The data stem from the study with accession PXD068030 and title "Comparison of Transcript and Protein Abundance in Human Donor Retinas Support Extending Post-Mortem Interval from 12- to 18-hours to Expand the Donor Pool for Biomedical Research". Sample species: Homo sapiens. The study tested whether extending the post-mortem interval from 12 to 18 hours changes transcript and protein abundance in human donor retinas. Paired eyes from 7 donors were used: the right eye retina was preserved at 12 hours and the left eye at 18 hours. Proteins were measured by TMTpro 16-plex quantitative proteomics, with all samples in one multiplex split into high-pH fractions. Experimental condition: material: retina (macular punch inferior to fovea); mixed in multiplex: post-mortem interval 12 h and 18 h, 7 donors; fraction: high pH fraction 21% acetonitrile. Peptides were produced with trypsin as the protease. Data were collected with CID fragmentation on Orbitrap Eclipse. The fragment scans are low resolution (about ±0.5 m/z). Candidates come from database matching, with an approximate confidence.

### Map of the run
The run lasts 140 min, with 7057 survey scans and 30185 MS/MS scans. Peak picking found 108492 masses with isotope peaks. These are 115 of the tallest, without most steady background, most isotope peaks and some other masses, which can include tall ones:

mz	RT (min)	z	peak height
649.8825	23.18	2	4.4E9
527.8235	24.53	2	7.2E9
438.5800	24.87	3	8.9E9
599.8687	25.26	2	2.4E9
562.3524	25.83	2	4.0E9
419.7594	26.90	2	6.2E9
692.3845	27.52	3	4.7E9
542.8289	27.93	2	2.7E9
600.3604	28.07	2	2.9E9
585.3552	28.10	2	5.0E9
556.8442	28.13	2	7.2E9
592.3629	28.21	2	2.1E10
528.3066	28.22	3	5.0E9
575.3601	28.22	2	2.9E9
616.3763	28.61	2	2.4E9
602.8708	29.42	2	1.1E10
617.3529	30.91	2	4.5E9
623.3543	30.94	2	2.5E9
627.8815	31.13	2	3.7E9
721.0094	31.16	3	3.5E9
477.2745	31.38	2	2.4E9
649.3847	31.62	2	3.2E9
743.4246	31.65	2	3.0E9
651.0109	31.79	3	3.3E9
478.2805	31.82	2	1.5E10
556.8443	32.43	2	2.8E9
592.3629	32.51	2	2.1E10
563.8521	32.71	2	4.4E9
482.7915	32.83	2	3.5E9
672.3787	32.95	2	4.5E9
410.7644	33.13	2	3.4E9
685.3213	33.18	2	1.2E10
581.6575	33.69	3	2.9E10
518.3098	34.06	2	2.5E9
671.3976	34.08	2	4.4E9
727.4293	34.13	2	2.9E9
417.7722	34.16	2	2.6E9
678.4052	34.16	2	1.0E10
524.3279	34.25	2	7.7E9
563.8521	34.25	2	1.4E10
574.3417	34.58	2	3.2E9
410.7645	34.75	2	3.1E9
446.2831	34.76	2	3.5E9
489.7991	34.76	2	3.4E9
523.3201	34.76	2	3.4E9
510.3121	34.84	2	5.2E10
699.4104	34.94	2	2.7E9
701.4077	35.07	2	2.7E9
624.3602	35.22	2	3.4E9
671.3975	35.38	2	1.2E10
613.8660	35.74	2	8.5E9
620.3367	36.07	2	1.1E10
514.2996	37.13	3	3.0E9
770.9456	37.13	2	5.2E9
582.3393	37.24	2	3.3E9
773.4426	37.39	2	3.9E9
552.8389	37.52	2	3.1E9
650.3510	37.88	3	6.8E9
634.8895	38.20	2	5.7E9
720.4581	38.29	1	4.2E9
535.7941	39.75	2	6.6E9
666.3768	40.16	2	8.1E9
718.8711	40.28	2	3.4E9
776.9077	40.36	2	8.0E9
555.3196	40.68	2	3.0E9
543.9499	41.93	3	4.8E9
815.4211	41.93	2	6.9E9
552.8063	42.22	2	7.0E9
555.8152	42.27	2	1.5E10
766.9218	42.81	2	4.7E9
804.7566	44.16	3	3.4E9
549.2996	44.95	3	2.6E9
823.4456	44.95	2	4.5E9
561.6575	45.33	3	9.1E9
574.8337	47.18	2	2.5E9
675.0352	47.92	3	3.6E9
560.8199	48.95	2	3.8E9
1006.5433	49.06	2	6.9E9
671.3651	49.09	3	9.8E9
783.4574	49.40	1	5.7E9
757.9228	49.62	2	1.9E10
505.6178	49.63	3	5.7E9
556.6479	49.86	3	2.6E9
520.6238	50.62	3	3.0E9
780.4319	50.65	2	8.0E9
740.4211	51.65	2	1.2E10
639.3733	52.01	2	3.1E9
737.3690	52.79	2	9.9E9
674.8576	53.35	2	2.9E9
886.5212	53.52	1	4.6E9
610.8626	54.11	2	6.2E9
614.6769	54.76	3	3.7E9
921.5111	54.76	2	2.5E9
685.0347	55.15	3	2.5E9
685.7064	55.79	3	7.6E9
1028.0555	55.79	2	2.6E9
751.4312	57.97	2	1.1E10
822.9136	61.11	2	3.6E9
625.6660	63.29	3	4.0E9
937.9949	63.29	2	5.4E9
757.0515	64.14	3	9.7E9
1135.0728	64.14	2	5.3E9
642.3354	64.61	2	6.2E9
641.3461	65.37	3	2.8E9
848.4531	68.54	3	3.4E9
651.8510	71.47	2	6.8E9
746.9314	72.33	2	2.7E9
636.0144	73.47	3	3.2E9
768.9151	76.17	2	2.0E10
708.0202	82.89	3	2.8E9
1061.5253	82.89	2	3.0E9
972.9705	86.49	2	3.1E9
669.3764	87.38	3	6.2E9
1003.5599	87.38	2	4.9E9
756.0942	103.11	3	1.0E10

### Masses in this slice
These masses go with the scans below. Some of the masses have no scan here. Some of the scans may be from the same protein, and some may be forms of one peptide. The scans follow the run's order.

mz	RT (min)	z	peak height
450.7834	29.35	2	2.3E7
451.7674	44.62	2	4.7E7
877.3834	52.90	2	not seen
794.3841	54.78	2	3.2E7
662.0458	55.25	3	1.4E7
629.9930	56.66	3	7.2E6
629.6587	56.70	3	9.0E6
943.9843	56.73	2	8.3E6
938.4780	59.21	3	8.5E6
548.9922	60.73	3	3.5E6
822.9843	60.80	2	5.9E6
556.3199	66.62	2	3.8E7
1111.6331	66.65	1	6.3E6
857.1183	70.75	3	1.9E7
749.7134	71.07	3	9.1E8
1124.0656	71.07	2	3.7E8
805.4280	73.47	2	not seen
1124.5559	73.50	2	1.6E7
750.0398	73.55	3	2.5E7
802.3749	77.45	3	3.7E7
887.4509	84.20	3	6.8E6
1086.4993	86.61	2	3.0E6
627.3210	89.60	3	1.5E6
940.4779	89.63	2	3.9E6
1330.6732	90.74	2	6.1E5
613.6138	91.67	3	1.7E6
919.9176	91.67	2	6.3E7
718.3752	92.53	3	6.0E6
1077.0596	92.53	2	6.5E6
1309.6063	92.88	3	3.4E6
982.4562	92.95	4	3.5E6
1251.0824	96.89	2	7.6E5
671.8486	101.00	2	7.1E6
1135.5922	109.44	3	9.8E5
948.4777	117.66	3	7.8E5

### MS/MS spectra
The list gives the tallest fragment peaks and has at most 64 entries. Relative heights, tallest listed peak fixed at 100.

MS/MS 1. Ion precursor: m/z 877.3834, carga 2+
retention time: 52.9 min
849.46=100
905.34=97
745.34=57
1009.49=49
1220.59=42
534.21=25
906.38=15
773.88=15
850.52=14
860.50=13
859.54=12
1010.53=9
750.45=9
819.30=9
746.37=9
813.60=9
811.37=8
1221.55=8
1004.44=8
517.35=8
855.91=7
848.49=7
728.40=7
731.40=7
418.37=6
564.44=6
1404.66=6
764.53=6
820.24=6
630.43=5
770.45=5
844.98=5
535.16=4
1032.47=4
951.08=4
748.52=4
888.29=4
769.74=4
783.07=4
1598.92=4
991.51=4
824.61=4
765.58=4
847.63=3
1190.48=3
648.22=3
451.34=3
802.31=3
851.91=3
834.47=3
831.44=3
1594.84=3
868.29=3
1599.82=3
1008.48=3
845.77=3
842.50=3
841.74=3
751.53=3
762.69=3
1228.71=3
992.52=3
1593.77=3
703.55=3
Ion assignments:
y5	534.21
y6 +N	648.22
y7 +P	745.34
y8 +C[Carbamidomethyl]	905.34
y9 +V	1004.44
y10 +W	1190.48
b3 +[TMTpro]-SGD	564.44
b4 +W	750.45
b5 +V	849.46
b6 +C[Carbamidomethyl]	1009.49
b8 +PN	1220.59
b10 +PS	1404.66
y8-NH3	888.29
b5-H2O	831.44
b6-H2O	991.51
a12	1593.77
y5 iso1	535.16
y7 iso1	746.37
b4 iso1	751.53
b5 iso1	850.52
y8 iso1	906.38
b6-H2O iso1	992.52
b6 iso1	1010.53
b8 iso1	1221.55
Candidate: [TMTpro]-SGDWVC[Carbamidomethyl]PNPSC[Carbamidomethyl]GN (prob. 0.99)
Source protein: TATA-binding protein-associated factor 2N (TAF15, Q92804)

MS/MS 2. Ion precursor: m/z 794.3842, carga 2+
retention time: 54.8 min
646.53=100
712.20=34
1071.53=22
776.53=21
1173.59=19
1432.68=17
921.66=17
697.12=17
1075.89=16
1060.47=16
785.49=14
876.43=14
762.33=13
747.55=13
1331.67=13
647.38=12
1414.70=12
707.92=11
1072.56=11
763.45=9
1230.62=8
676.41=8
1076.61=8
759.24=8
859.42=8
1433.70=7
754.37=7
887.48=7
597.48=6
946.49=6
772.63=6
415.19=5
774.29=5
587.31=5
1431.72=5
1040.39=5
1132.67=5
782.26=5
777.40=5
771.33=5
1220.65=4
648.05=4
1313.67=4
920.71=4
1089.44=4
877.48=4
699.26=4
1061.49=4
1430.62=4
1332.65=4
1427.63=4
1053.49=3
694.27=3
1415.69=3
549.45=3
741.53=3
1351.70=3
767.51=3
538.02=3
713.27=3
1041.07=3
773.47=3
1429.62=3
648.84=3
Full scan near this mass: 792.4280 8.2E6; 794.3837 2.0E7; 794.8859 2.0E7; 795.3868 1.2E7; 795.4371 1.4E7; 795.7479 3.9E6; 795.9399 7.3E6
Ion assignments:
y4	415.19
y8	876.43
b3 +[TMTpro]-YED	712.20
b5 +FS	946.49
b6 +N	1060.47
b7 +L	1173.59
b8 +G	1230.62
b9 +T	1331.67
b10 +T	1432.68
b3-H2O	694.27
b9-H2O	1313.67
b10-H2O	1414.70
p-H2O 2+	785.49
b3 iso1	713.27
y8 iso1	877.48
b6 iso1	1061.49
b9 iso1	1332.65
b10 iso1	1433.70
Candidate: [TMTpro]-YEDFSNLGTTH (prob. 0.99)
Source protein: Cytochrome b-c1 complex subunit 2, mitochondrial (UQCRC2, P22695)

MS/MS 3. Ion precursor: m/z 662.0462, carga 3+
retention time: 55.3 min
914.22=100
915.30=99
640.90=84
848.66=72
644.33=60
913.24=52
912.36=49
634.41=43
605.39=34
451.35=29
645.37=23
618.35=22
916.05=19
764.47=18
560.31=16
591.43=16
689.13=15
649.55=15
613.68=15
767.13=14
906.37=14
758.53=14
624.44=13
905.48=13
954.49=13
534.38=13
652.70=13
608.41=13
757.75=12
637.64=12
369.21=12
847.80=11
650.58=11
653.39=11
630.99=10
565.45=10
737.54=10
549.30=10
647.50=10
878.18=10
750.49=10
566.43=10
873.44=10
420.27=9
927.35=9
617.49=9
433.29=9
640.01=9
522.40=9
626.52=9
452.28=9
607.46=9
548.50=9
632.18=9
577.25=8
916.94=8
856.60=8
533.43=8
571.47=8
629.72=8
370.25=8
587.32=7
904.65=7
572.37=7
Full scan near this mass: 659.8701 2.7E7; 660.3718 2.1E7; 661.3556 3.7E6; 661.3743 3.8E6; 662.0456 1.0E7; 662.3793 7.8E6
Ion assignments: nothing assigned
Candidate: no reliable match

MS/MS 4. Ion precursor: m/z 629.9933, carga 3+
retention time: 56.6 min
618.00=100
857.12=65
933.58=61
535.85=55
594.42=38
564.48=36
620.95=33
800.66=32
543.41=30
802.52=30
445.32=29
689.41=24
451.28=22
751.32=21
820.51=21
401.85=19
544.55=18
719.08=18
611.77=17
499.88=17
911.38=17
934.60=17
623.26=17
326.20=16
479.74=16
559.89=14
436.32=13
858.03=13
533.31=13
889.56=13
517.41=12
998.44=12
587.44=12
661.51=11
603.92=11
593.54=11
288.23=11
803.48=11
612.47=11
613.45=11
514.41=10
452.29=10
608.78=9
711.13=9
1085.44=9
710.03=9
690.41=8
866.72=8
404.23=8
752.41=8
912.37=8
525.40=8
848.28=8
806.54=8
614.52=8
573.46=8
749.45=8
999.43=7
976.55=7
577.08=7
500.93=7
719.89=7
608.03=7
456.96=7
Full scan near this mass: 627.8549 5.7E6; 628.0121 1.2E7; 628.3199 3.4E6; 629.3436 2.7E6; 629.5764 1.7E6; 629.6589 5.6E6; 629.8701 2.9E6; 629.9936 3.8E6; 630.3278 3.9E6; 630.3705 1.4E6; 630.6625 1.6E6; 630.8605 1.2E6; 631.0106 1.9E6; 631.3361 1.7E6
Ion assignments:
y2 +IR	288.23
y3 +Y	451.28
y5 +GD	623.26
y6 +Q	751.32
y7 +C[Carbamidomethyl]	911.38
y8 +S	998.44
y8 2+	499.88
y9 +S	1085.44
y9 2+	543.41
b1 +[TMTpro]-V	404.23
b2 +E	533.31
b4 +VG	689.41
b5 +L	802.52
b6 +S	889.56
b7 +S	976.55
b10 2+ +C[Carbamidomethyl]QG	661.51
b11 2+ +D	719.08
b12 2+ +Y	800.66
b13 2+ +I	857.12
b7-H2O 2+	479.74
b8-H2O 2+	559.89
b11-H2O 2+	710.03
b4 iso1	690.41
y6 iso1	752.41
b5 iso1	803.48
y7 iso1	912.37
y8 iso1	999.43
Candidate: [TMTpro]-VEVGLSSC[Carbamidomethyl]QGDYIR selected as M+1 (prob. 0.99)
Source protein: Pre-mRNA-splicing factor ATP-dependent RNA helicase DHX16 (DHX16, O60231)

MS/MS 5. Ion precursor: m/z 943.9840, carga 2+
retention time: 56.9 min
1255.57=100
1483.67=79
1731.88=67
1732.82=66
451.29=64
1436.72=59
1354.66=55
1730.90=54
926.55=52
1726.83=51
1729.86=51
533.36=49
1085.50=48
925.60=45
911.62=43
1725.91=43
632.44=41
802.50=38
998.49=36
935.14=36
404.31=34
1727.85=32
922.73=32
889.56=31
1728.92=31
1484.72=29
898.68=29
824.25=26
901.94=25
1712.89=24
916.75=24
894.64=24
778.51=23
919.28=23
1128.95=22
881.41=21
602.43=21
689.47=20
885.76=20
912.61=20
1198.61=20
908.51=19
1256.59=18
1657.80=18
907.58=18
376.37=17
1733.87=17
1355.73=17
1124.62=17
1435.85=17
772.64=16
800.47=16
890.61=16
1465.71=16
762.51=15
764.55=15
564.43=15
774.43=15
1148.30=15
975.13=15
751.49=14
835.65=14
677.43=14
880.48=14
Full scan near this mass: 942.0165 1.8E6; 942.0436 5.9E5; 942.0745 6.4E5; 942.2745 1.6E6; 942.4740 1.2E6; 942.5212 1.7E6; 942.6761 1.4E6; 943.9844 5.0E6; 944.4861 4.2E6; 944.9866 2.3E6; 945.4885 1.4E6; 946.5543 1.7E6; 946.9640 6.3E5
Ion assignments:
y3 +YIR	451.29
y6 +QGD	751.49
y7 +C[Carbamidomethyl]	911.62
y8 +S	998.49
y9 +S	1085.50
y10 +L	1198.61
y11 +G	1255.57
y12 +V	1354.66
y13 +E	1483.67
b1 +[TMTpro]-V	404.31
b2 +E	533.36
b3 +V	632.44
b4 +G	689.47
b5 +L	802.50
b6 +S	889.56
b11	1436.72
b13 +YI	1712.89
y13-H2O	1465.71
a1	376.37
p-H2O 2+	935.14
b6 iso1	890.61
y7 iso1	912.61
y11 iso1	1256.59
y12 iso1	1355.73
y13 iso1	1484.72
Candidate: [TMTpro]-VEVGLSSC[Carbamidomethyl]QGDYIR (prob. 0.99)
Source protein: Pre-mRNA-splicing factor ATP-dependent RNA helicase DHX16 (DHX16, O60231)

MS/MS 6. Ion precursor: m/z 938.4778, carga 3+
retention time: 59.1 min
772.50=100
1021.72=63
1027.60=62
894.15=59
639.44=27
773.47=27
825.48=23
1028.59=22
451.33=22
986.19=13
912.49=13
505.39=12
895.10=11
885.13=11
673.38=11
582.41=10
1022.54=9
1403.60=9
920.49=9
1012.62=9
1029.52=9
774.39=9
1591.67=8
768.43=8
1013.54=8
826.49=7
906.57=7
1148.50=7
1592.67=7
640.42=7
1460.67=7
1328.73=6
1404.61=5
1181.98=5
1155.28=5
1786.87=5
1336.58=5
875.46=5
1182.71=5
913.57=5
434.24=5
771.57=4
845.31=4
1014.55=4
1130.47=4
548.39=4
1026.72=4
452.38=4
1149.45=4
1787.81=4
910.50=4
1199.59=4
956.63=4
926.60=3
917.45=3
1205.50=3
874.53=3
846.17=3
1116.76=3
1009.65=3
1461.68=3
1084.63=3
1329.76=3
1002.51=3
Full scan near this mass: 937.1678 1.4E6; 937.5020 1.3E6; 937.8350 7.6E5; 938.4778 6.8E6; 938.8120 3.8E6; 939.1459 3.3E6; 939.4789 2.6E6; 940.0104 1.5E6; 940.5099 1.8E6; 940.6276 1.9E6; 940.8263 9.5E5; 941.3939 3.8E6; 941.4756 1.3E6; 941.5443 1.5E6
Ion assignments:
y1 +K[TMTpro]	451.33
y2 +M	582.41
y3 +G	639.44
y4 +E	768.43
y5 +G	825.48
y6 +S	912.49
y8 +AT	1084.63
y14	1786.87
y14 2+	894.15
y17 2+ +PSA	1021.72
y20 2+ +PAV	1155.28
b1 +[TMTpro]-E	434.24
b2 +A	505.39
b4 +PA	673.38
b5 +V	772.50
b7 +PS	956.63
b8 +A	1027.60
b20 2+	1116.76
y14-H2O 2+	885.13
y15-H2O 2+	920.49
y17-H2O 2+	1012.62
b8-H2O	1009.65
b17-H2O 2+	986.19
y1 iso1	452.38
y3 iso1	640.42
b5 iso1	773.47
y5 iso1	826.49
y6 iso1	913.57
b8 iso1	1028.59
y14 iso1	1787.81
Candidate: [TMTpro]-EAPAVPSAPPSYEEATSGEGMK[TMTpro] (prob. 0.99)
Source protein: Protein lifeguard 2 (FAIM2, Q9BWQ8)

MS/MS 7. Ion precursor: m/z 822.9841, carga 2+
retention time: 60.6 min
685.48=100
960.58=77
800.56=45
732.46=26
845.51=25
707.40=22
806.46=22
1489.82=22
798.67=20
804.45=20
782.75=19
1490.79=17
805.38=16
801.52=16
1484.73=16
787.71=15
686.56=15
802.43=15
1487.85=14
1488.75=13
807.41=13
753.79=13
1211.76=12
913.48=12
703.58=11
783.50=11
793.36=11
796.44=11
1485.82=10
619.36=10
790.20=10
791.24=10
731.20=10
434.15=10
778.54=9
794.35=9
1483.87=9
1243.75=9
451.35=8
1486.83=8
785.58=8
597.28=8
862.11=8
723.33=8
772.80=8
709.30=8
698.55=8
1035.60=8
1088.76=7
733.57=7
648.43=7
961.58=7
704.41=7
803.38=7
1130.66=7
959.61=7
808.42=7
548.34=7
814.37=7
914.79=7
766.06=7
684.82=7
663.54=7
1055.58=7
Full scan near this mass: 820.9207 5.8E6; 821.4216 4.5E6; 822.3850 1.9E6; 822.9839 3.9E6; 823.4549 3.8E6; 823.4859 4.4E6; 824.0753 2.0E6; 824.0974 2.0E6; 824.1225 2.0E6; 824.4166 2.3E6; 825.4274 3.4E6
Ion assignments:
y6	685.48
y7 +N[Deamidated]	800.56
y8 +L	913.48
y11 +ANL	1211.76
b1 +[TMTpro]-E	434.15
b3 +AN	619.36
b4 +L	732.46
b5 +L	845.51
b6 +N[Deamidated]	960.58
b8 +AV	1130.66
b9 +I	1243.75
y7-NH3	783.50
y6 iso1	686.56
b4 iso1	733.57
y7 iso1	801.52
b6 iso1	961.58
Candidate: [TMTpro]-EANLLN[Deamidated]AVIVQR (prob. 0.98)
Source protein: NSFL1 cofactor p47 (NSFL1C, Q9UNZ2)

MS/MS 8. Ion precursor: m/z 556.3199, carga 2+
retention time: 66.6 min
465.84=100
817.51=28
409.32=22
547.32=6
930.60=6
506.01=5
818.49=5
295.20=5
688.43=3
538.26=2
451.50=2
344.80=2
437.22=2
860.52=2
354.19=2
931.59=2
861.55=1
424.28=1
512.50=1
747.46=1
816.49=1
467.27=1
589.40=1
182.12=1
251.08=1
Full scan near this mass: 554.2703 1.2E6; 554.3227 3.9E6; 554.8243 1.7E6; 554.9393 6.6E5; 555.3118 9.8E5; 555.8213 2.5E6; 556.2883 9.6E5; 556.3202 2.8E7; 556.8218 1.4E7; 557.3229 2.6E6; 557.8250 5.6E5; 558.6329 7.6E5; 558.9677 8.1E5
Ion assignments:
y1 +Y	182.12
y2 +L	295.20
y3 +E	424.28
b3 +[TMTpro]-VAN	589.40
b4 +V	688.43
b5 +E	817.51
b6 +L	930.60
p-H2O 2+	547.32
b5 iso1	818.49
b6 iso1	931.59
Candidate: [TMTpro]-VANVELY (prob. 0.98)
Source protein: Clathrin heavy chain 1 (CLTC, Q00610)

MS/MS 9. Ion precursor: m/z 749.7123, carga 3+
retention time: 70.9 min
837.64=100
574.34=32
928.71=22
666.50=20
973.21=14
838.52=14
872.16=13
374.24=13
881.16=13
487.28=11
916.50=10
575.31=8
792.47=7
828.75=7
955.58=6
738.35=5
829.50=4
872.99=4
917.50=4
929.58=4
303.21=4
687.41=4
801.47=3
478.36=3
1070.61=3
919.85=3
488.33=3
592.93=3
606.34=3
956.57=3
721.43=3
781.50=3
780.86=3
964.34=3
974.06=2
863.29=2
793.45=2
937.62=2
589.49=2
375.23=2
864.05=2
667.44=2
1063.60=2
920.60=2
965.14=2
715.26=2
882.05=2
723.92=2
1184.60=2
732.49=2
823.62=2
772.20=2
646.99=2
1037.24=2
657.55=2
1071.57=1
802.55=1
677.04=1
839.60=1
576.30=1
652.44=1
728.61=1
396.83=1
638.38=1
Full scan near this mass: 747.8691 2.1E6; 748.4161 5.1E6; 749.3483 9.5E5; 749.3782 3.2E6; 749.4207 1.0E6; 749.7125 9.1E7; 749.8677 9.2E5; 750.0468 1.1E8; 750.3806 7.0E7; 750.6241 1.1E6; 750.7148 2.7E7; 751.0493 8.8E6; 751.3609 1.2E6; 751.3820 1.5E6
Ion assignments:
y2 +QR	303.21
y3 +A	374.24
y4 +L	487.28
y5 +S	574.34
y6 +I	687.41
y7 +N	801.47
y8 +D	916.50
y9 +F	1063.60
y10 2+ +N	589.49
b3 +[TMTpro]-TSI	606.34
b4 +D	721.43
b5 +A	792.47
b6 +Y	955.58
b7 +D	1070.61
b8 +N	1184.60
b8 2+	592.93
b9 2+ +F	666.50
b11 2+ +DN	780.86
b12 2+ +I	837.64
b13 2+ +S	881.16
b15 2+ +LA	973.21
b13-H2O 2+	872.16
b14-H2O 2+	928.71
y3 iso1	375.23
y4 iso1	488.33
y5 iso1	575.31
b5 iso1	793.45
y7 iso1	802.55
y8 iso1	917.50
b6 iso1	956.57
b7 iso1	1071.57
Candidate: [TMTpro]-TSIDAYDNFDNISLAQR (prob. 0.99)
Source protein: Clathrin heavy chain 1 (CLTC, Q00610)

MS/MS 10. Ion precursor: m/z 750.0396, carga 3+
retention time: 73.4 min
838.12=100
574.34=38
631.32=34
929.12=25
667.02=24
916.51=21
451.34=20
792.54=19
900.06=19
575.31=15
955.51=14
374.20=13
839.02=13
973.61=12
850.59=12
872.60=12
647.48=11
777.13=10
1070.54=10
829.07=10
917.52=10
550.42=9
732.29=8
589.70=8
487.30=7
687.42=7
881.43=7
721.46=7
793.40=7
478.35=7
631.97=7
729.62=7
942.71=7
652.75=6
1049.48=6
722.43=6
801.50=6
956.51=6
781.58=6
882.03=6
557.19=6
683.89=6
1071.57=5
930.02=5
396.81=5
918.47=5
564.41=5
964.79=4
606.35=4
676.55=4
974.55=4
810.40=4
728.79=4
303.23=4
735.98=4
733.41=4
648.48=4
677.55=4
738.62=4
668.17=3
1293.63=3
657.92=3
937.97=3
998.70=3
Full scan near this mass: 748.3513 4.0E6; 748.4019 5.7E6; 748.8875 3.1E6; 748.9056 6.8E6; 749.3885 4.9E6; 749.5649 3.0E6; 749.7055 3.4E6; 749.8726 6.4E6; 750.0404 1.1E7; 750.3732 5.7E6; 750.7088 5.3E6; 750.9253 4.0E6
Compared with scan 9, this peptide measures about 0.98 Da heavier. Shared peaks include scan 9's y2, y3, y4, y5, y6, y7, y8 and y10 2+.
Ion assignments:
y2 +QR	303.23
y3 +A	374.20
y4 +L	487.30
y5 +S	574.34
y6 +I	687.42
y7 +N	801.50
y8 +D	916.51
y10 2+ +N[Deamidated]F	589.70
y11 +D	1293.63
y11 2+	647.48
y12 2+ +Y	728.79
b3 +[TMTpro]-TSI	606.35
b4 +D	721.46
b5 +A	792.54
b6 +Y	955.51
b7 +D	1070.54
b9 2+ +N[Deamidated]F	667.02
b12 2+ +DNI	838.12
b13 2+ +S	881.43
b14 2+ +L	937.97
b15 2+ +A	973.61
b12-H2O 2+	829.07
b13-H2O 2+	872.60
b14-H2O 2+	929.12
y5 iso1	575.31
b5 iso1	793.40
y8 iso1	917.52
b6 iso1	956.51
b7 iso1	1071.57
Candidate: [TMTpro]-TSIDAYDN[Deamidated]FDNISLAQR (prob. 0.85)
Source protein: Clathrin heavy chain 1 (CLTC, Q00610)

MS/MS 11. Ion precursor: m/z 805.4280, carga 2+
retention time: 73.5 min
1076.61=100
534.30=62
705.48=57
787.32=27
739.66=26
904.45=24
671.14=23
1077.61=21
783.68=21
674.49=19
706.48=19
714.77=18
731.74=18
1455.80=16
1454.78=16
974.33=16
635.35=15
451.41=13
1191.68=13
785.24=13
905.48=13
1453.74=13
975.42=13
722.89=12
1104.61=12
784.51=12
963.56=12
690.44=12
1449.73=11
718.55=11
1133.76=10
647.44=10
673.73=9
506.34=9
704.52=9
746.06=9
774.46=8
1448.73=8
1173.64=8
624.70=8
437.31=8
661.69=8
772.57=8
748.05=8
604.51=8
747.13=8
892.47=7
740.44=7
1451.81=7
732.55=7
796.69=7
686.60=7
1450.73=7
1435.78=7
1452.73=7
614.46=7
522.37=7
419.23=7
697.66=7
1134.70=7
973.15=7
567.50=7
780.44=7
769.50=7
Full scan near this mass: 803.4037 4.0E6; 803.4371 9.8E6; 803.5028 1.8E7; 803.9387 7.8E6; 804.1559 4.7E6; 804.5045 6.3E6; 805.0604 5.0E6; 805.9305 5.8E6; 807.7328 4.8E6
Ion assignments:
y5	635.35
y8 +GAE	892.47
y9 +A	963.56
y10 +L	1076.61
y11 +N[Deamidated]	1191.68
b1 +[TMTpro]-N	419.23
b2 +N[Deamidated]	534.30
b3 +L	647.44
b4 +A	718.55
b8	1104.61
b11 +LFA	1435.78
y11-H2O	1173.64
a4	690.44
y4 or a2	506.34
p-H2O 2+	796.69
y10 iso1	1077.61
Candidate: [TMTpro]-NN[Deamidated]LAGAEELFAR (prob. 0.98)
Source protein: Clathrin heavy chain 1 (CLTC, Q00610)

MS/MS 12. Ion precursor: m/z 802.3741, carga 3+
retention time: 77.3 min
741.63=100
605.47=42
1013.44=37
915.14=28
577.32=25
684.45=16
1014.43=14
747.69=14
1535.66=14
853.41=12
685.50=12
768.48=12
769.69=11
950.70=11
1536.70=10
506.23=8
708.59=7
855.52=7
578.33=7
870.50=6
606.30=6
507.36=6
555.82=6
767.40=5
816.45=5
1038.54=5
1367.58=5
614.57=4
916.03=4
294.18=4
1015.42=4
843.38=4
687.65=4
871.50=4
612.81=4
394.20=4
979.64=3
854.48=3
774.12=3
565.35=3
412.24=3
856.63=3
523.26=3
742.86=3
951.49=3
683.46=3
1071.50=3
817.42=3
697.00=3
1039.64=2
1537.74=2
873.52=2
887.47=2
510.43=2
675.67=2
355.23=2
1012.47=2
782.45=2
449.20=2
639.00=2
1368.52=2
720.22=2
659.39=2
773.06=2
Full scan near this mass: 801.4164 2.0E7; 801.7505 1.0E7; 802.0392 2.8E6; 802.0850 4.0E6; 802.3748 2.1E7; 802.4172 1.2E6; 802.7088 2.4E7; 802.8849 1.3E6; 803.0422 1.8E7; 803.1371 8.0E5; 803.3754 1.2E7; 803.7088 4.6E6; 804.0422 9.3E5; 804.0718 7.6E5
Ion assignments: nothing assigned
Candidate: unidentified

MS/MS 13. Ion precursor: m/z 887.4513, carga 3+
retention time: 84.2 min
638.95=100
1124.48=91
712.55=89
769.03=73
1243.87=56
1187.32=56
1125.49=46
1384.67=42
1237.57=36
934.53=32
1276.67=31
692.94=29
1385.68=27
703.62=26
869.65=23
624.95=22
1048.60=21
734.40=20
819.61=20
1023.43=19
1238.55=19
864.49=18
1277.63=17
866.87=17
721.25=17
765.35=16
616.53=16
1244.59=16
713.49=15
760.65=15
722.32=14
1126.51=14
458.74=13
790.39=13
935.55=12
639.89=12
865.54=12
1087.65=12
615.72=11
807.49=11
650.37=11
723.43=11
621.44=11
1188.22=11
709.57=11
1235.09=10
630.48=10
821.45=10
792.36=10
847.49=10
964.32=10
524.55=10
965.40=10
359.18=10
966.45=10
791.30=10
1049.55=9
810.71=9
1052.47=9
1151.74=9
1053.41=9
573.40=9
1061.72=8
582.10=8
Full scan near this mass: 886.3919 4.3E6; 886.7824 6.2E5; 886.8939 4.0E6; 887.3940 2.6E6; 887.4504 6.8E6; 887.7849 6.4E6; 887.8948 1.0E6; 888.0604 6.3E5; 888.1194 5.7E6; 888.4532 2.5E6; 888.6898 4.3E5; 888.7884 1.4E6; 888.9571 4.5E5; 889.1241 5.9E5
Ion assignments:
y3 +ALR	359.18
y5 +YQ	650.37
y6 +D	765.35
y8 +EE	1023.43
y9 +T	1124.48
y10 +I	1237.57
y11 +F	1384.67
y11 2+	692.94
b4	734.40
b5 +S	821.45
b6 +L	934.53
b7 +N	1048.60
b9 +N[Deamidated]L	1276.67
b9 2+	638.95
b10 2+ +F	712.55
b11 2+ +I	769.03
b12 2+ +T	819.61
b16 2+	1087.65
b17 2+ +Q	1151.74
b18 2+ +A	1187.32
b19 2+ +L	1243.87
b6 iso1	935.55
b7 iso1	1049.55
y9 iso1	1125.49
y10 iso1	1238.55
b9 iso1	1277.63
y11 iso1	1385.68
Candidate: [TMTpro]-SVNESLNN[Deamidated]LFITEEDYQALR (prob. 0.55) / [TMTpro]-SVNESLN[Deamidated]NLFITEEDYQALR (prob. 0.40)
The fragments leave the site open.
Source protein: Clathrin heavy chain 1 (CLTC, Q00610)

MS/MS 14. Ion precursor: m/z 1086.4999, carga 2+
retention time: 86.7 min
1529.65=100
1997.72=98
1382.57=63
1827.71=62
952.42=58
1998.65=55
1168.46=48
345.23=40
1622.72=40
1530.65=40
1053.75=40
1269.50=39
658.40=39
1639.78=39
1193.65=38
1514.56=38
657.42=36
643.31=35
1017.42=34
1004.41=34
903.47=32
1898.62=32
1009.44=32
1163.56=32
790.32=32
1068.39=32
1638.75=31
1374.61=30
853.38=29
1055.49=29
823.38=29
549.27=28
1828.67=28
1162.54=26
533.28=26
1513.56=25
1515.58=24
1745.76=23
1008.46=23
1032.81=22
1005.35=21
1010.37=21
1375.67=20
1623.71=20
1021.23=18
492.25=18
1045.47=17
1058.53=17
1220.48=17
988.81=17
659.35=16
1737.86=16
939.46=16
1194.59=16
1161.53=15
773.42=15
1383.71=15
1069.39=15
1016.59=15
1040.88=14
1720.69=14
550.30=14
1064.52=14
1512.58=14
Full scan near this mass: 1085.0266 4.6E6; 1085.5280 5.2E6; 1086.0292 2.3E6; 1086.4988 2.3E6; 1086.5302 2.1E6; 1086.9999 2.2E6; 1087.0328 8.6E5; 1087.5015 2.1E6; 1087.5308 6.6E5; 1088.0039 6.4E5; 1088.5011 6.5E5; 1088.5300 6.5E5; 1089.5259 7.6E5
Ion assignments:
y3 +AVR	345.23
y4 +F	492.25
y5 +C[Trioxidation]	643.31
y6 +F	790.32
y7 +L	903.47
y8 +T	1004.41
y10 +ES	1220.48
y15	1720.69
b5	823.38
b6 +E	952.42
b8 +ES	1168.46
b9 +T	1269.50
b10 +L	1382.57
b11 +F	1529.65
b13 +C[Trioxidation]F	1827.71
b14 +A	1898.62
b15 +V	1997.72
b7-NH3	1064.52
b11-NH3	1512.58
y8 iso1	1005.35
b10 iso1	1383.71
b11 iso1	1530.65
b13 iso1	1828.67
b15 iso1	1998.65
Candidate: [TMTpro]-M[Oxidation]EGNAEESTLFC[Trioxidation]FAVR (prob. 0.90)
Source protein: Clathrin heavy chain 1 (CLTC, Q00610)

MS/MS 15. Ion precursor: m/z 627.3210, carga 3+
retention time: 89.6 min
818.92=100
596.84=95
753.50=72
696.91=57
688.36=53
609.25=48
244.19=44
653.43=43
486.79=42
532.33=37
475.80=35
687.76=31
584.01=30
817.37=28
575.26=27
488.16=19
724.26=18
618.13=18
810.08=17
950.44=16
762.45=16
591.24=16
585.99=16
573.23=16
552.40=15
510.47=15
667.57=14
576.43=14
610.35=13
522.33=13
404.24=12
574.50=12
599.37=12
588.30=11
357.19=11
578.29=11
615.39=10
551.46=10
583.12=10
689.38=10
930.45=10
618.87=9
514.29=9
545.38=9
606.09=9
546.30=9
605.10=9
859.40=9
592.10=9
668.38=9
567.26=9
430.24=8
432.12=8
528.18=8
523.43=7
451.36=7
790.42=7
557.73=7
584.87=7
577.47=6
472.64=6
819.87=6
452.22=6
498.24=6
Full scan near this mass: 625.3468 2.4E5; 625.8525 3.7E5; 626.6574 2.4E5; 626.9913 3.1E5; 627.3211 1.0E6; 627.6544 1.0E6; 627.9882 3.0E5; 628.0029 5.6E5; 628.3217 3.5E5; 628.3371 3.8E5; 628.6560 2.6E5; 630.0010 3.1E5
Ion assignments:
y2 +PQ	244.19
y3 +L	357.19
y4 +M	488.16
y5 +S	575.26
y6 +L	688.36
y7 +E	817.37
y8 +L	930.45
b4	790.42
b5 +C[Carbamidomethyl]	950.44
b6 2+ +L	532.33
b7 2+ +E	596.84
b8 2+ +L	653.43
b9 2+ +S	696.91
b11 2+ +ML	818.92
b9-H2O 2+	687.76
b10-H2O 2+	753.50
b11-H2O 2+	810.08
b10 2+ or a4	762.45
y5 iso1	576.43
y6 iso1	689.38
Candidate: [TMTpro]-LEENC[Carbamidomethyl]LELSMLPQ (prob. 0.90)
Source protein: Leucine-rich repeat-containing protein 57 (LRRC57, Q8N9N7)

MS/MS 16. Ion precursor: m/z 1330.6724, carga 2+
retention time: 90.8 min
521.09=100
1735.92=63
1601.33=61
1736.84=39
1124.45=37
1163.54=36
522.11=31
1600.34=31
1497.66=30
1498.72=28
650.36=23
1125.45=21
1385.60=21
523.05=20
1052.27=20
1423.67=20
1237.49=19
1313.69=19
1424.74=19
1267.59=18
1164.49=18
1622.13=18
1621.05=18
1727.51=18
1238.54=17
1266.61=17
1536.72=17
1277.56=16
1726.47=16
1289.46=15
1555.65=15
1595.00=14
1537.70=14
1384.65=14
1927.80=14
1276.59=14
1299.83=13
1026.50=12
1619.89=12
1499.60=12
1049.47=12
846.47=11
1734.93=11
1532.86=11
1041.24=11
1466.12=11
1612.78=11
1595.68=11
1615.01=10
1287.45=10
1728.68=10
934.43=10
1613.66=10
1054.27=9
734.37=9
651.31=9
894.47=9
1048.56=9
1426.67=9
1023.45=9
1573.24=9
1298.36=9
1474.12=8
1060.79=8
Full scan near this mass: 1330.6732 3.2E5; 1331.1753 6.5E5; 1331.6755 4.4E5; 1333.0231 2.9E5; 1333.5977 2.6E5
Ion assignments:
y5	650.36
y7 +ED	894.47
y8 +E	1023.45
y9 +T	1124.45
y10 +I	1237.49
y11 +F	1384.65
y12 +L	1497.66
y13 +N[Deamidated]	1612.78
b4	734.37
b6 +SL	934.43
b7 +N	1048.56
b8 +N[Deamidated]	1163.54
b9 +L	1276.59
b10 +F	1423.67
b11 +I	1536.72
y13-NH3	1595.68
b12-H2O	1619.89
y5 iso1	651.31
y9 iso1	1125.45
b8 iso1	1164.49
y10 iso1	1238.54
b10 iso1	1424.74
y12 iso1	1498.72
b11 iso1	1537.70
y13 iso1	1613.66
Candidate: [TMTpro]-SVNESLNN[Deamidated]LFITEEDYQALR (prob. 0.98)
Source protein: Clathrin heavy chain 1 (CLTC, Q00610)

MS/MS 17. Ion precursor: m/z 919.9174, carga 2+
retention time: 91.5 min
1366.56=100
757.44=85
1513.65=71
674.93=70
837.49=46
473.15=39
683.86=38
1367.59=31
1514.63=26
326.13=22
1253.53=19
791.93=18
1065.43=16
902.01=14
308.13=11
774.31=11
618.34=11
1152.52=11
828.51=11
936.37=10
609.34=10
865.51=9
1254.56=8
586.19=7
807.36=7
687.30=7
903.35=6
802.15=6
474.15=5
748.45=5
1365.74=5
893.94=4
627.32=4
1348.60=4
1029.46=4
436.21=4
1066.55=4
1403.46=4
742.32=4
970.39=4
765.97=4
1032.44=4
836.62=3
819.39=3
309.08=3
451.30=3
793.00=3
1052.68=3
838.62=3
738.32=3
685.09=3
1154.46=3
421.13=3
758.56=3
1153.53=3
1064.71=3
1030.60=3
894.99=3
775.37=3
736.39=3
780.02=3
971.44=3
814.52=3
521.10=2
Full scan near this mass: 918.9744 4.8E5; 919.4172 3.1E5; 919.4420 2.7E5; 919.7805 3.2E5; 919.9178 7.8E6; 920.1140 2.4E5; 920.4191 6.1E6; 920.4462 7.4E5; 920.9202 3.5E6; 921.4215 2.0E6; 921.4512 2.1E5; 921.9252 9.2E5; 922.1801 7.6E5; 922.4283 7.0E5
Ion assignments:
y2 +C[Carbamidomethyl]F	326.13
y3 +F	473.15
y4 +L	586.19
y5 +T	687.30
y6 +S	774.31
y7 +E	903.35
y8 +E	1032.44
y12	1403.46
b1 +[TMTpro]-M	436.21
b4 +EGN	736.39
b5 +A	807.36
b6 +E	936.37
b7 +E	1065.43
b8 +S	1152.52
b9 +T	1253.53
b10 +L	1366.56
b11 +F	1513.65
y2-H2O	308.13
b10-H2O	1348.60
y3 iso1	474.15
y6 iso1	775.37
b7 iso1	1066.55
b8 iso1	1153.53
b9 iso1	1254.56
b10 iso1	1367.59
b11 iso1	1514.63
Candidate: [TMTpro]-MEGNAEESTLFC[Carbamidomethyl]F (prob. 0.99)
Source protein: Clathrin heavy chain 1 (CLTC, Q00610)

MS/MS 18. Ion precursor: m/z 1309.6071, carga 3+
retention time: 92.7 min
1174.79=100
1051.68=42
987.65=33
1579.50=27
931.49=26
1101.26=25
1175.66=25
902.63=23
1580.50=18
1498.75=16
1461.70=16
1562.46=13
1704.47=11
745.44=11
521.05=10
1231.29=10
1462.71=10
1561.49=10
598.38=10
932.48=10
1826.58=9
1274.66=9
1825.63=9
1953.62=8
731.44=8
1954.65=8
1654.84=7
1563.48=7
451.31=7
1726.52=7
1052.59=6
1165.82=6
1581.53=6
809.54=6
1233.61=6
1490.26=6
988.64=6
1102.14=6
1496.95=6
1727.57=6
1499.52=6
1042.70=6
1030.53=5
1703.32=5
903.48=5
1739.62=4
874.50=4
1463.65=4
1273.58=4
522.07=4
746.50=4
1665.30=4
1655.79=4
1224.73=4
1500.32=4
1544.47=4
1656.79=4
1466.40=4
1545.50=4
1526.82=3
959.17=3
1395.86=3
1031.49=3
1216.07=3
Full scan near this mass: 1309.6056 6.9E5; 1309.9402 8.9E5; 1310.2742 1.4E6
Ion assignments:
y1 +K[TMTpro]	451.31
y2 +F	598.38
y3 +F	745.44
y4 +E	874.50
y5 +G	931.49
y6 +V	1030.53
y8 +DQ	1273.58
y10 +ST	1461.70
y10 2+	731.44
y12 2+ +GV	809.54
y14 2+ +GE	902.63
y15 2+ +L	959.17
y16 2+ +G	987.65
y17 2+ +Q	1051.68
y18 2+ +V	1101.26
y19 2+ +F	1174.79
y20 2+ +I	1231.29
y23 2+ +NNT	1395.86
y25 2+ +SD	1496.95
y28 2+ +SDN	1654.84
b14	1466.40
b15 +I	1579.50
b16 +F	1726.52
b17 +V	1825.63
b18 +Q	1953.62
b24 2+	1233.61
b29 2+	1498.75
b32 2+ +GEF	1665.30
b15-H2O	1561.49
b15-NH3	1562.46
y3 iso1	746.50
y5 iso1	932.48
y6 iso1	1031.49
y10 iso1	1462.71
b15-NH3 iso1	1563.48
b15 iso1	1580.50
b16 iso1	1727.57
b17 iso1	1826.58
b18 iso1	1954.65
Candidate: TDADSESDNSDNNTIFVQGLGEGVSTDQVGEFFK[TMTpro] (prob. 0.99)
Source protein: TATA-binding protein-associated factor 2N (TAF15, Q92804)

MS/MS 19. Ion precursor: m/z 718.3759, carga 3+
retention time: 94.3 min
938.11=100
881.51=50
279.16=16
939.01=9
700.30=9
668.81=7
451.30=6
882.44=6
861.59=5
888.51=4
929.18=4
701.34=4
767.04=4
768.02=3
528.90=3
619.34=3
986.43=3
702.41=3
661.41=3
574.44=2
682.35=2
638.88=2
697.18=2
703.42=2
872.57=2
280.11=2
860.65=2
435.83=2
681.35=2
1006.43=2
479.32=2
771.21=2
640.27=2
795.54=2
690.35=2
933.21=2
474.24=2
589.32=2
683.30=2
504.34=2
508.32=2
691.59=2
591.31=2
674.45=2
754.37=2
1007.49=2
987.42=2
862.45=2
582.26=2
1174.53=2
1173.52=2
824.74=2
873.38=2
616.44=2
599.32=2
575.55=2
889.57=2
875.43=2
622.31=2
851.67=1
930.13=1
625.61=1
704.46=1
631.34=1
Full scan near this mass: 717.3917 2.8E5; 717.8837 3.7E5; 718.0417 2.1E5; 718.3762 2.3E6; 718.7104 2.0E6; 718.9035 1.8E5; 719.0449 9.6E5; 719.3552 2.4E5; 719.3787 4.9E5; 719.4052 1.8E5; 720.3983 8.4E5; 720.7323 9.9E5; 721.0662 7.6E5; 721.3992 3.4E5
Ion assignments:
y2 +PY	279.16
y5 +NII	619.34
y8 +EEE	1006.43
b6	888.51
b8 2+ +C[Carbamidomethyl]V	574.44
b9 2+ +E	638.88
b13 2+	881.51
b14 2+ +I	938.11
b15 2+ +P	986.43
b13-H2O 2+	872.57
b14-H2O 2+	929.18
b6 iso1	889.57
Candidate: [TMTpro]-GQVLSVC[Carbamidomethyl]VEEENIIPY (prob. 0.90)
Source protein: Clathrin heavy chain 1 (CLTC, Q00610)

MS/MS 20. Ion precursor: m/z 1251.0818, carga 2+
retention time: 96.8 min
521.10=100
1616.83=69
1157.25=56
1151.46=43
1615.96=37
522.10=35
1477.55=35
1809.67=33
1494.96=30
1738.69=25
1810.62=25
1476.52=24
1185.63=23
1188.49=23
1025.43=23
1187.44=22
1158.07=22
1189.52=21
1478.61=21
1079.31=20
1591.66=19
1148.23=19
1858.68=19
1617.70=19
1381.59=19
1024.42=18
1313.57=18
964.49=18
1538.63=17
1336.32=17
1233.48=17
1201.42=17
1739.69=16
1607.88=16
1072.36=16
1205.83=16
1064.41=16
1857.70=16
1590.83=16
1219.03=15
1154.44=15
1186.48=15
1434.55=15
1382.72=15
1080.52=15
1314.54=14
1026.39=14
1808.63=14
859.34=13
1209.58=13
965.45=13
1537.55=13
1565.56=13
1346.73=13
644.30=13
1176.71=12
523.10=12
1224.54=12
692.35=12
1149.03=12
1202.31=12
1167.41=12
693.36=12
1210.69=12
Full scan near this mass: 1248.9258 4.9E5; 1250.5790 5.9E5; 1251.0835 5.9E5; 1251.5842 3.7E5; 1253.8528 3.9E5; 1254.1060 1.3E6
Ion assignments:
y6	692.35
y9 +N[Deamidated]FA	1025.43
y10 +Y	1188.49
y13 +DSF	1537.55
y16 +GDV	1808.63
b7	964.49
b8 +D	1079.31
b10 +SF	1313.57
b11 +Y	1476.52
b12 +N[Deamidated]	1591.66
b13 +F	1738.69
b14 +A	1809.67
b7 iso1	965.45
y9 iso1	1026.39
y10 iso1	1189.52
b10 iso1	1314.54
b13 iso1	1739.69
b14 iso1	1810.62
Candidate: [TMTpro]-ETASGDVDSFYN[Deamidated]FADIQM[Oxidation]GI (prob. 0.40) / [TMTpro]-ETASGDVDSFYNFADIQM[Oxidation]GI selected as M+1 (prob. 0.30)
Deamidation and a 13C precursor both add about 1 Da.
Source protein: Protein XRP2 (RP2, O75695), if the peptide is right

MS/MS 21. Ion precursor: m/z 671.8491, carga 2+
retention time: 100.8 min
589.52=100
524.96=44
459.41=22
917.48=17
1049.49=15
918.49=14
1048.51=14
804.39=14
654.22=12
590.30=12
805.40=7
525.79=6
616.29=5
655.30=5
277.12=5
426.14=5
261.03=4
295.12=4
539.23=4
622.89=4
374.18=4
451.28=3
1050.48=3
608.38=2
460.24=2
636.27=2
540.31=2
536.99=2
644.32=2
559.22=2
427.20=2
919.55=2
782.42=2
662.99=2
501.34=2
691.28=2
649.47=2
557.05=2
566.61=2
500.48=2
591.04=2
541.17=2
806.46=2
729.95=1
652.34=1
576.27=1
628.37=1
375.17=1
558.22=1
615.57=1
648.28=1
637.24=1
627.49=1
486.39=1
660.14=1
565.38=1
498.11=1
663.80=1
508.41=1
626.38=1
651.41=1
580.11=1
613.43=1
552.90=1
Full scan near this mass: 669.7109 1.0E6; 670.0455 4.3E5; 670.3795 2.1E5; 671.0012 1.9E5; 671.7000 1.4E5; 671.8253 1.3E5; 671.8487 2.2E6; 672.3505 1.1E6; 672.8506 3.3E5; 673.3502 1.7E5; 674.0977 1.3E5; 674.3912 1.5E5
Ion assignments:
y2 +EF	295.12
y3 +M	426.14
y4 +L	539.23
b5	804.39
b6 +L	917.48
b7 +M	1048.51
y2-H2O	277.12
b5 iso1	805.40
Candidate: [TMTpro]-GDVDILMEF (prob. 0.99)
Source protein: Cytochrome b-c1 complex subunit 2, mitochondrial (UQCRC2, P22695)

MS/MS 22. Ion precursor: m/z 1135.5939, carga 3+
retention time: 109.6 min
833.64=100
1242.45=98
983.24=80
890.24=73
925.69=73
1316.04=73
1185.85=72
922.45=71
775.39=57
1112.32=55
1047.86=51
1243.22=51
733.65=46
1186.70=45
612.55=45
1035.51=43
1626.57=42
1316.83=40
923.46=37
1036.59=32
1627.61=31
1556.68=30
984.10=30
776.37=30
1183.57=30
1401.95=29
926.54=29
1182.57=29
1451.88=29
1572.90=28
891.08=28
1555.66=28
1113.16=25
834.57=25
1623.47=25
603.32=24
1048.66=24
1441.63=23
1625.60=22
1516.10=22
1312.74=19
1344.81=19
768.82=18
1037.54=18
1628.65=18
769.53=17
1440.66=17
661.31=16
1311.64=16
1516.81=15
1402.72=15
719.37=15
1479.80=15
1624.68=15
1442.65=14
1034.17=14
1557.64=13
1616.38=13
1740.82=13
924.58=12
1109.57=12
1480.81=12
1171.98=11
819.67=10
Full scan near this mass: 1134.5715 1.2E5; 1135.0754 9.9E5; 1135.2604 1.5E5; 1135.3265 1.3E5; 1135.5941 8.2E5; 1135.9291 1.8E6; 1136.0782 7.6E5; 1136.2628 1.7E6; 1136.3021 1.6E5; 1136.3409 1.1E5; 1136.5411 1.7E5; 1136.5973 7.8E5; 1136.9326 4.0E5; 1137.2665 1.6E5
Ion assignments:
y5	603.32
y7 +GD	775.39
y8 +F	922.45
y9 +L	1035.51
y10 +F	1182.57
y11 +E	1311.64
y12 +E	1440.66
y13 +D	1555.66
y14 +A	1626.57
b5 2+	612.55
b7 2+ +LE	733.65
b9 2+ +AE	833.64
b10 2+ +L	890.24
b11 2+ +A	925.69
b12 2+ +D	983.24
b13 2+ +E	1047.86
b14 2+ +E	1112.32
b15 2+ +F	1185.85
b16 2+ +L	1242.45
b17 2+ +F	1316.04
b19 2+ +GD	1401.95
b21 2+ +VE	1516.10
y7 iso1	776.37
y8 iso1	923.46
y9 iso1	1036.59
y13 iso1	1556.68
y14 iso1	1627.61
Candidate: [TMTpro]-EK[TMTpro]LEDLEAELADEEFLFGDVELSR (prob. 0.99)
Source protein: Pre-mRNA-splicing factor ATP-dependent RNA helicase DHX16 (DHX16, O60231)

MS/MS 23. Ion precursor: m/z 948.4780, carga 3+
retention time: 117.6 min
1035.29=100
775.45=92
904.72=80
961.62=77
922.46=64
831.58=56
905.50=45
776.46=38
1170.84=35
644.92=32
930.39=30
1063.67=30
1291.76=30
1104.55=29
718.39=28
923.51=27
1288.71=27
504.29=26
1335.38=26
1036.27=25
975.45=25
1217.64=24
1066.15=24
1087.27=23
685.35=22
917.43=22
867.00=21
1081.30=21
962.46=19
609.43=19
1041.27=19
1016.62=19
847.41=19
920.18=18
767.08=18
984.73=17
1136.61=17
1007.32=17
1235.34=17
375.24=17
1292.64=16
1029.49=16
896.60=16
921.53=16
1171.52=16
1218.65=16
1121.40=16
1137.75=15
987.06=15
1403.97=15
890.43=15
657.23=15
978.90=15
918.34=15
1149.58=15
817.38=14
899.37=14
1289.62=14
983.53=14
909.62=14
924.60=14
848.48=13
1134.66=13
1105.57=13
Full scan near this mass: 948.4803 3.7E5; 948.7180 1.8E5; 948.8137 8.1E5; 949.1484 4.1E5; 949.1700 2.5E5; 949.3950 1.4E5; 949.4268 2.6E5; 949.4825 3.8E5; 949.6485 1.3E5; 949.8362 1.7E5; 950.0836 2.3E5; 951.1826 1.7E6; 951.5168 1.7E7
Relative to scan 22, the neutral mass is about 561.35 Da lighter. Recurring here: that scan's y8. Moved by the same mass, divided by the ion's charge: that scan's b11 2+ to 644.92 (b9 2+ here), b13 2+ to 767.08 (b11 2+ here), b14 2+ to 831.58 (b12 2+ here), b15 2+ to 904.72 (b13 2+ here), b16 2+ to 961.62 (b14 2+ here).
Ion assignments:
y3 +LSR	375.24
y4 +E	504.29
y6 +DV	718.39
y8 +FG	922.46
b6	975.45
b7 +E	1104.55
b8 +L	1217.64
b9 +A	1288.71
b9 2+	644.92
b11 2+ +DE	767.08
b12 2+ +E	831.58
b13 2+ +F	904.72
b14 2+ +L	961.62
b16 2+ +FG	1063.67
b18 2+ +DV	1170.84
b19 2+ +E	1235.34
b20 2+ +L	1291.76
b21 2+ +S	1335.38
b4 or y7	775.45
y18 2+ or b15 2+	1035.29
y8 iso1	923.51
b7 iso1	1105.57
b8 iso1	1218.65
b9 iso1	1289.62
Candidate: [TMTpro]-LEDLEAELADEEFLFGDVELSR (prob. 0.99)
Source protein: Pre-mRNA-splicing factor ATP-dependent RNA helicase DHX16 (DHX16, O60231)

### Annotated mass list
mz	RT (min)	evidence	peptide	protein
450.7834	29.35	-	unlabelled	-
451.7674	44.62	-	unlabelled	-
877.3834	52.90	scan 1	[TMTpro]-SGDWVC[Carbamidomethyl]PNPSC[Carbamidomethyl]GN	TAF15
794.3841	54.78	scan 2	[TMTpro]-YEDFSNLGTTH	UQCRC2
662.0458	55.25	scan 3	unlabelled	-
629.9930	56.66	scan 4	[TMTpro]-VEVGLSSC[Carbamidomethyl]QGDYIR selected as M+1	DHX16
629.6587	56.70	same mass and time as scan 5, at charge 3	[TMTpro]-VEVGLSSC[Carbamidomethyl]QGDYIR	DHX16
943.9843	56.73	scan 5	[TMTpro]-VEVGLSSC[Carbamidomethyl]QGDYIR	DHX16
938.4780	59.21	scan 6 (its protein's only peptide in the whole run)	[TMTpro]-EAPAVPSAPPSYEEATSGEGMK[TMTpro]	FAIM2 (rests on one peptide)
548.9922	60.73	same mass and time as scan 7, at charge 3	[TMTpro]-EANLLN[Deamidated]AVIVQR	NSFL1C
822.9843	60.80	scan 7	[TMTpro]-EANLLN[Deamidated]AVIVQR	NSFL1C
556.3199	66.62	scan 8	[TMTpro]-VANVELY	CLTC
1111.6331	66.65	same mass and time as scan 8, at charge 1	[TMTpro]-VANVELY	CLTC
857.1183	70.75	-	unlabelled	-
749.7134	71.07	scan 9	[TMTpro]-TSIDAYDNFDNISLAQR	CLTC
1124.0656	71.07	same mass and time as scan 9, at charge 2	[TMTpro]-TSIDAYDNFDNISLAQR	CLTC
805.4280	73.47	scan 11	[TMTpro]-NN[Deamidated]LAGAEELFAR	CLTC
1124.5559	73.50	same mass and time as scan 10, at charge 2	[TMTpro]-TSIDAYDN[Deamidated]FDNISLAQR	CLTC
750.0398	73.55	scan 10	[TMTpro]-TSIDAYDN[Deamidated]FDNISLAQR	CLTC
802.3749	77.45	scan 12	unlabelled	-
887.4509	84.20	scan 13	[TMTpro]-SVNESLNN[Deamidated]LFITEEDYQALR (site uncertain)	CLTC
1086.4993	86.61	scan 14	[TMTpro]-M[Oxidation]EGNAEESTLFC[Trioxidation]FAVR	CLTC
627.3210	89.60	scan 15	[TMTpro]-LEENC[Carbamidomethyl]LELSMLPQ	LRRC57
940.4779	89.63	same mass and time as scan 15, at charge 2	[TMTpro]-LEENC[Carbamidomethyl]LELSMLPQ	LRRC57
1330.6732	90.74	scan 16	[TMTpro]-SVNESLNN[Deamidated]LFITEEDYQALR	CLTC
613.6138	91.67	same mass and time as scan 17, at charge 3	[TMTpro]-MEGNAEESTLFC[Carbamidomethyl]F	CLTC
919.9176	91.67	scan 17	[TMTpro]-MEGNAEESTLFC[Carbamidomethyl]F	CLTC
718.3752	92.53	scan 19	[TMTpro]-GQVLSVC[Carbamidomethyl]VEEENIIPY	CLTC
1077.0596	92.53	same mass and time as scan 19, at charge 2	[TMTpro]-GQVLSVC[Carbamidomethyl]VEEENIIPY	CLTC
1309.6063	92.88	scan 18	TDADSESDNSDNNTIFVQGLGEGVSTDQVGEFFK[TMTpro]	TAF15
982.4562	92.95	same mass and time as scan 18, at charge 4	TDADSESDNSDNNTIFVQGLGEGVSTDQVGEFFK[TMTpro]	TAF15
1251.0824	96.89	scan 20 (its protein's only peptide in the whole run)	[TMTpro]-ETASGDVDSFYN[Deamidated]FADIQM[Oxidation]GI (only a guess)	RP2, if the peptide is right (rests on one peptide)
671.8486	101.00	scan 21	[TMTpro]-GDVDILMEF	UQCRC2
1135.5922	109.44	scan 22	[TMTpro]-EK[TMTpro]LEDLEAELADEEFLFGDVELSR	DHX16
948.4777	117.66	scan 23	[TMTpro]-LEDLEAELADEEFLFGDVELSR	DHX16

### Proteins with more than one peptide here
- Scans 1 and 18: 2 peptides of TATA-binding protein-associated factor 2N (TAF15, Q92804). These scans cover residues 222-255 and 355-367 of its 592 residues.
- Scans 2 and 21: 2 peptides of Cytochrome b-c1 complex subunit 2, mitochondrial (UQCRC2, P22695). These scans cover residues 71-81 and 128-136 of its 453 residues.
- Scans 4, 5, 22 and 23: 3 peptides of Pre-mRNA-splicing factor ATP-dependent RNA helicase DHX16 (DHX16, O60231). These scans cover residues 241-264 and 925-938 of its 1041 residues.
- Scans 8, 9, 10, 11, 13, 14, 16, 17 and 19: 7 peptides of Clathrin heavy chain 1 (CLTC, Q00610). These scans cover residues 206-221, 322-337, 355-366, 1398-1404 and 1462-1498 of its 1675 residues.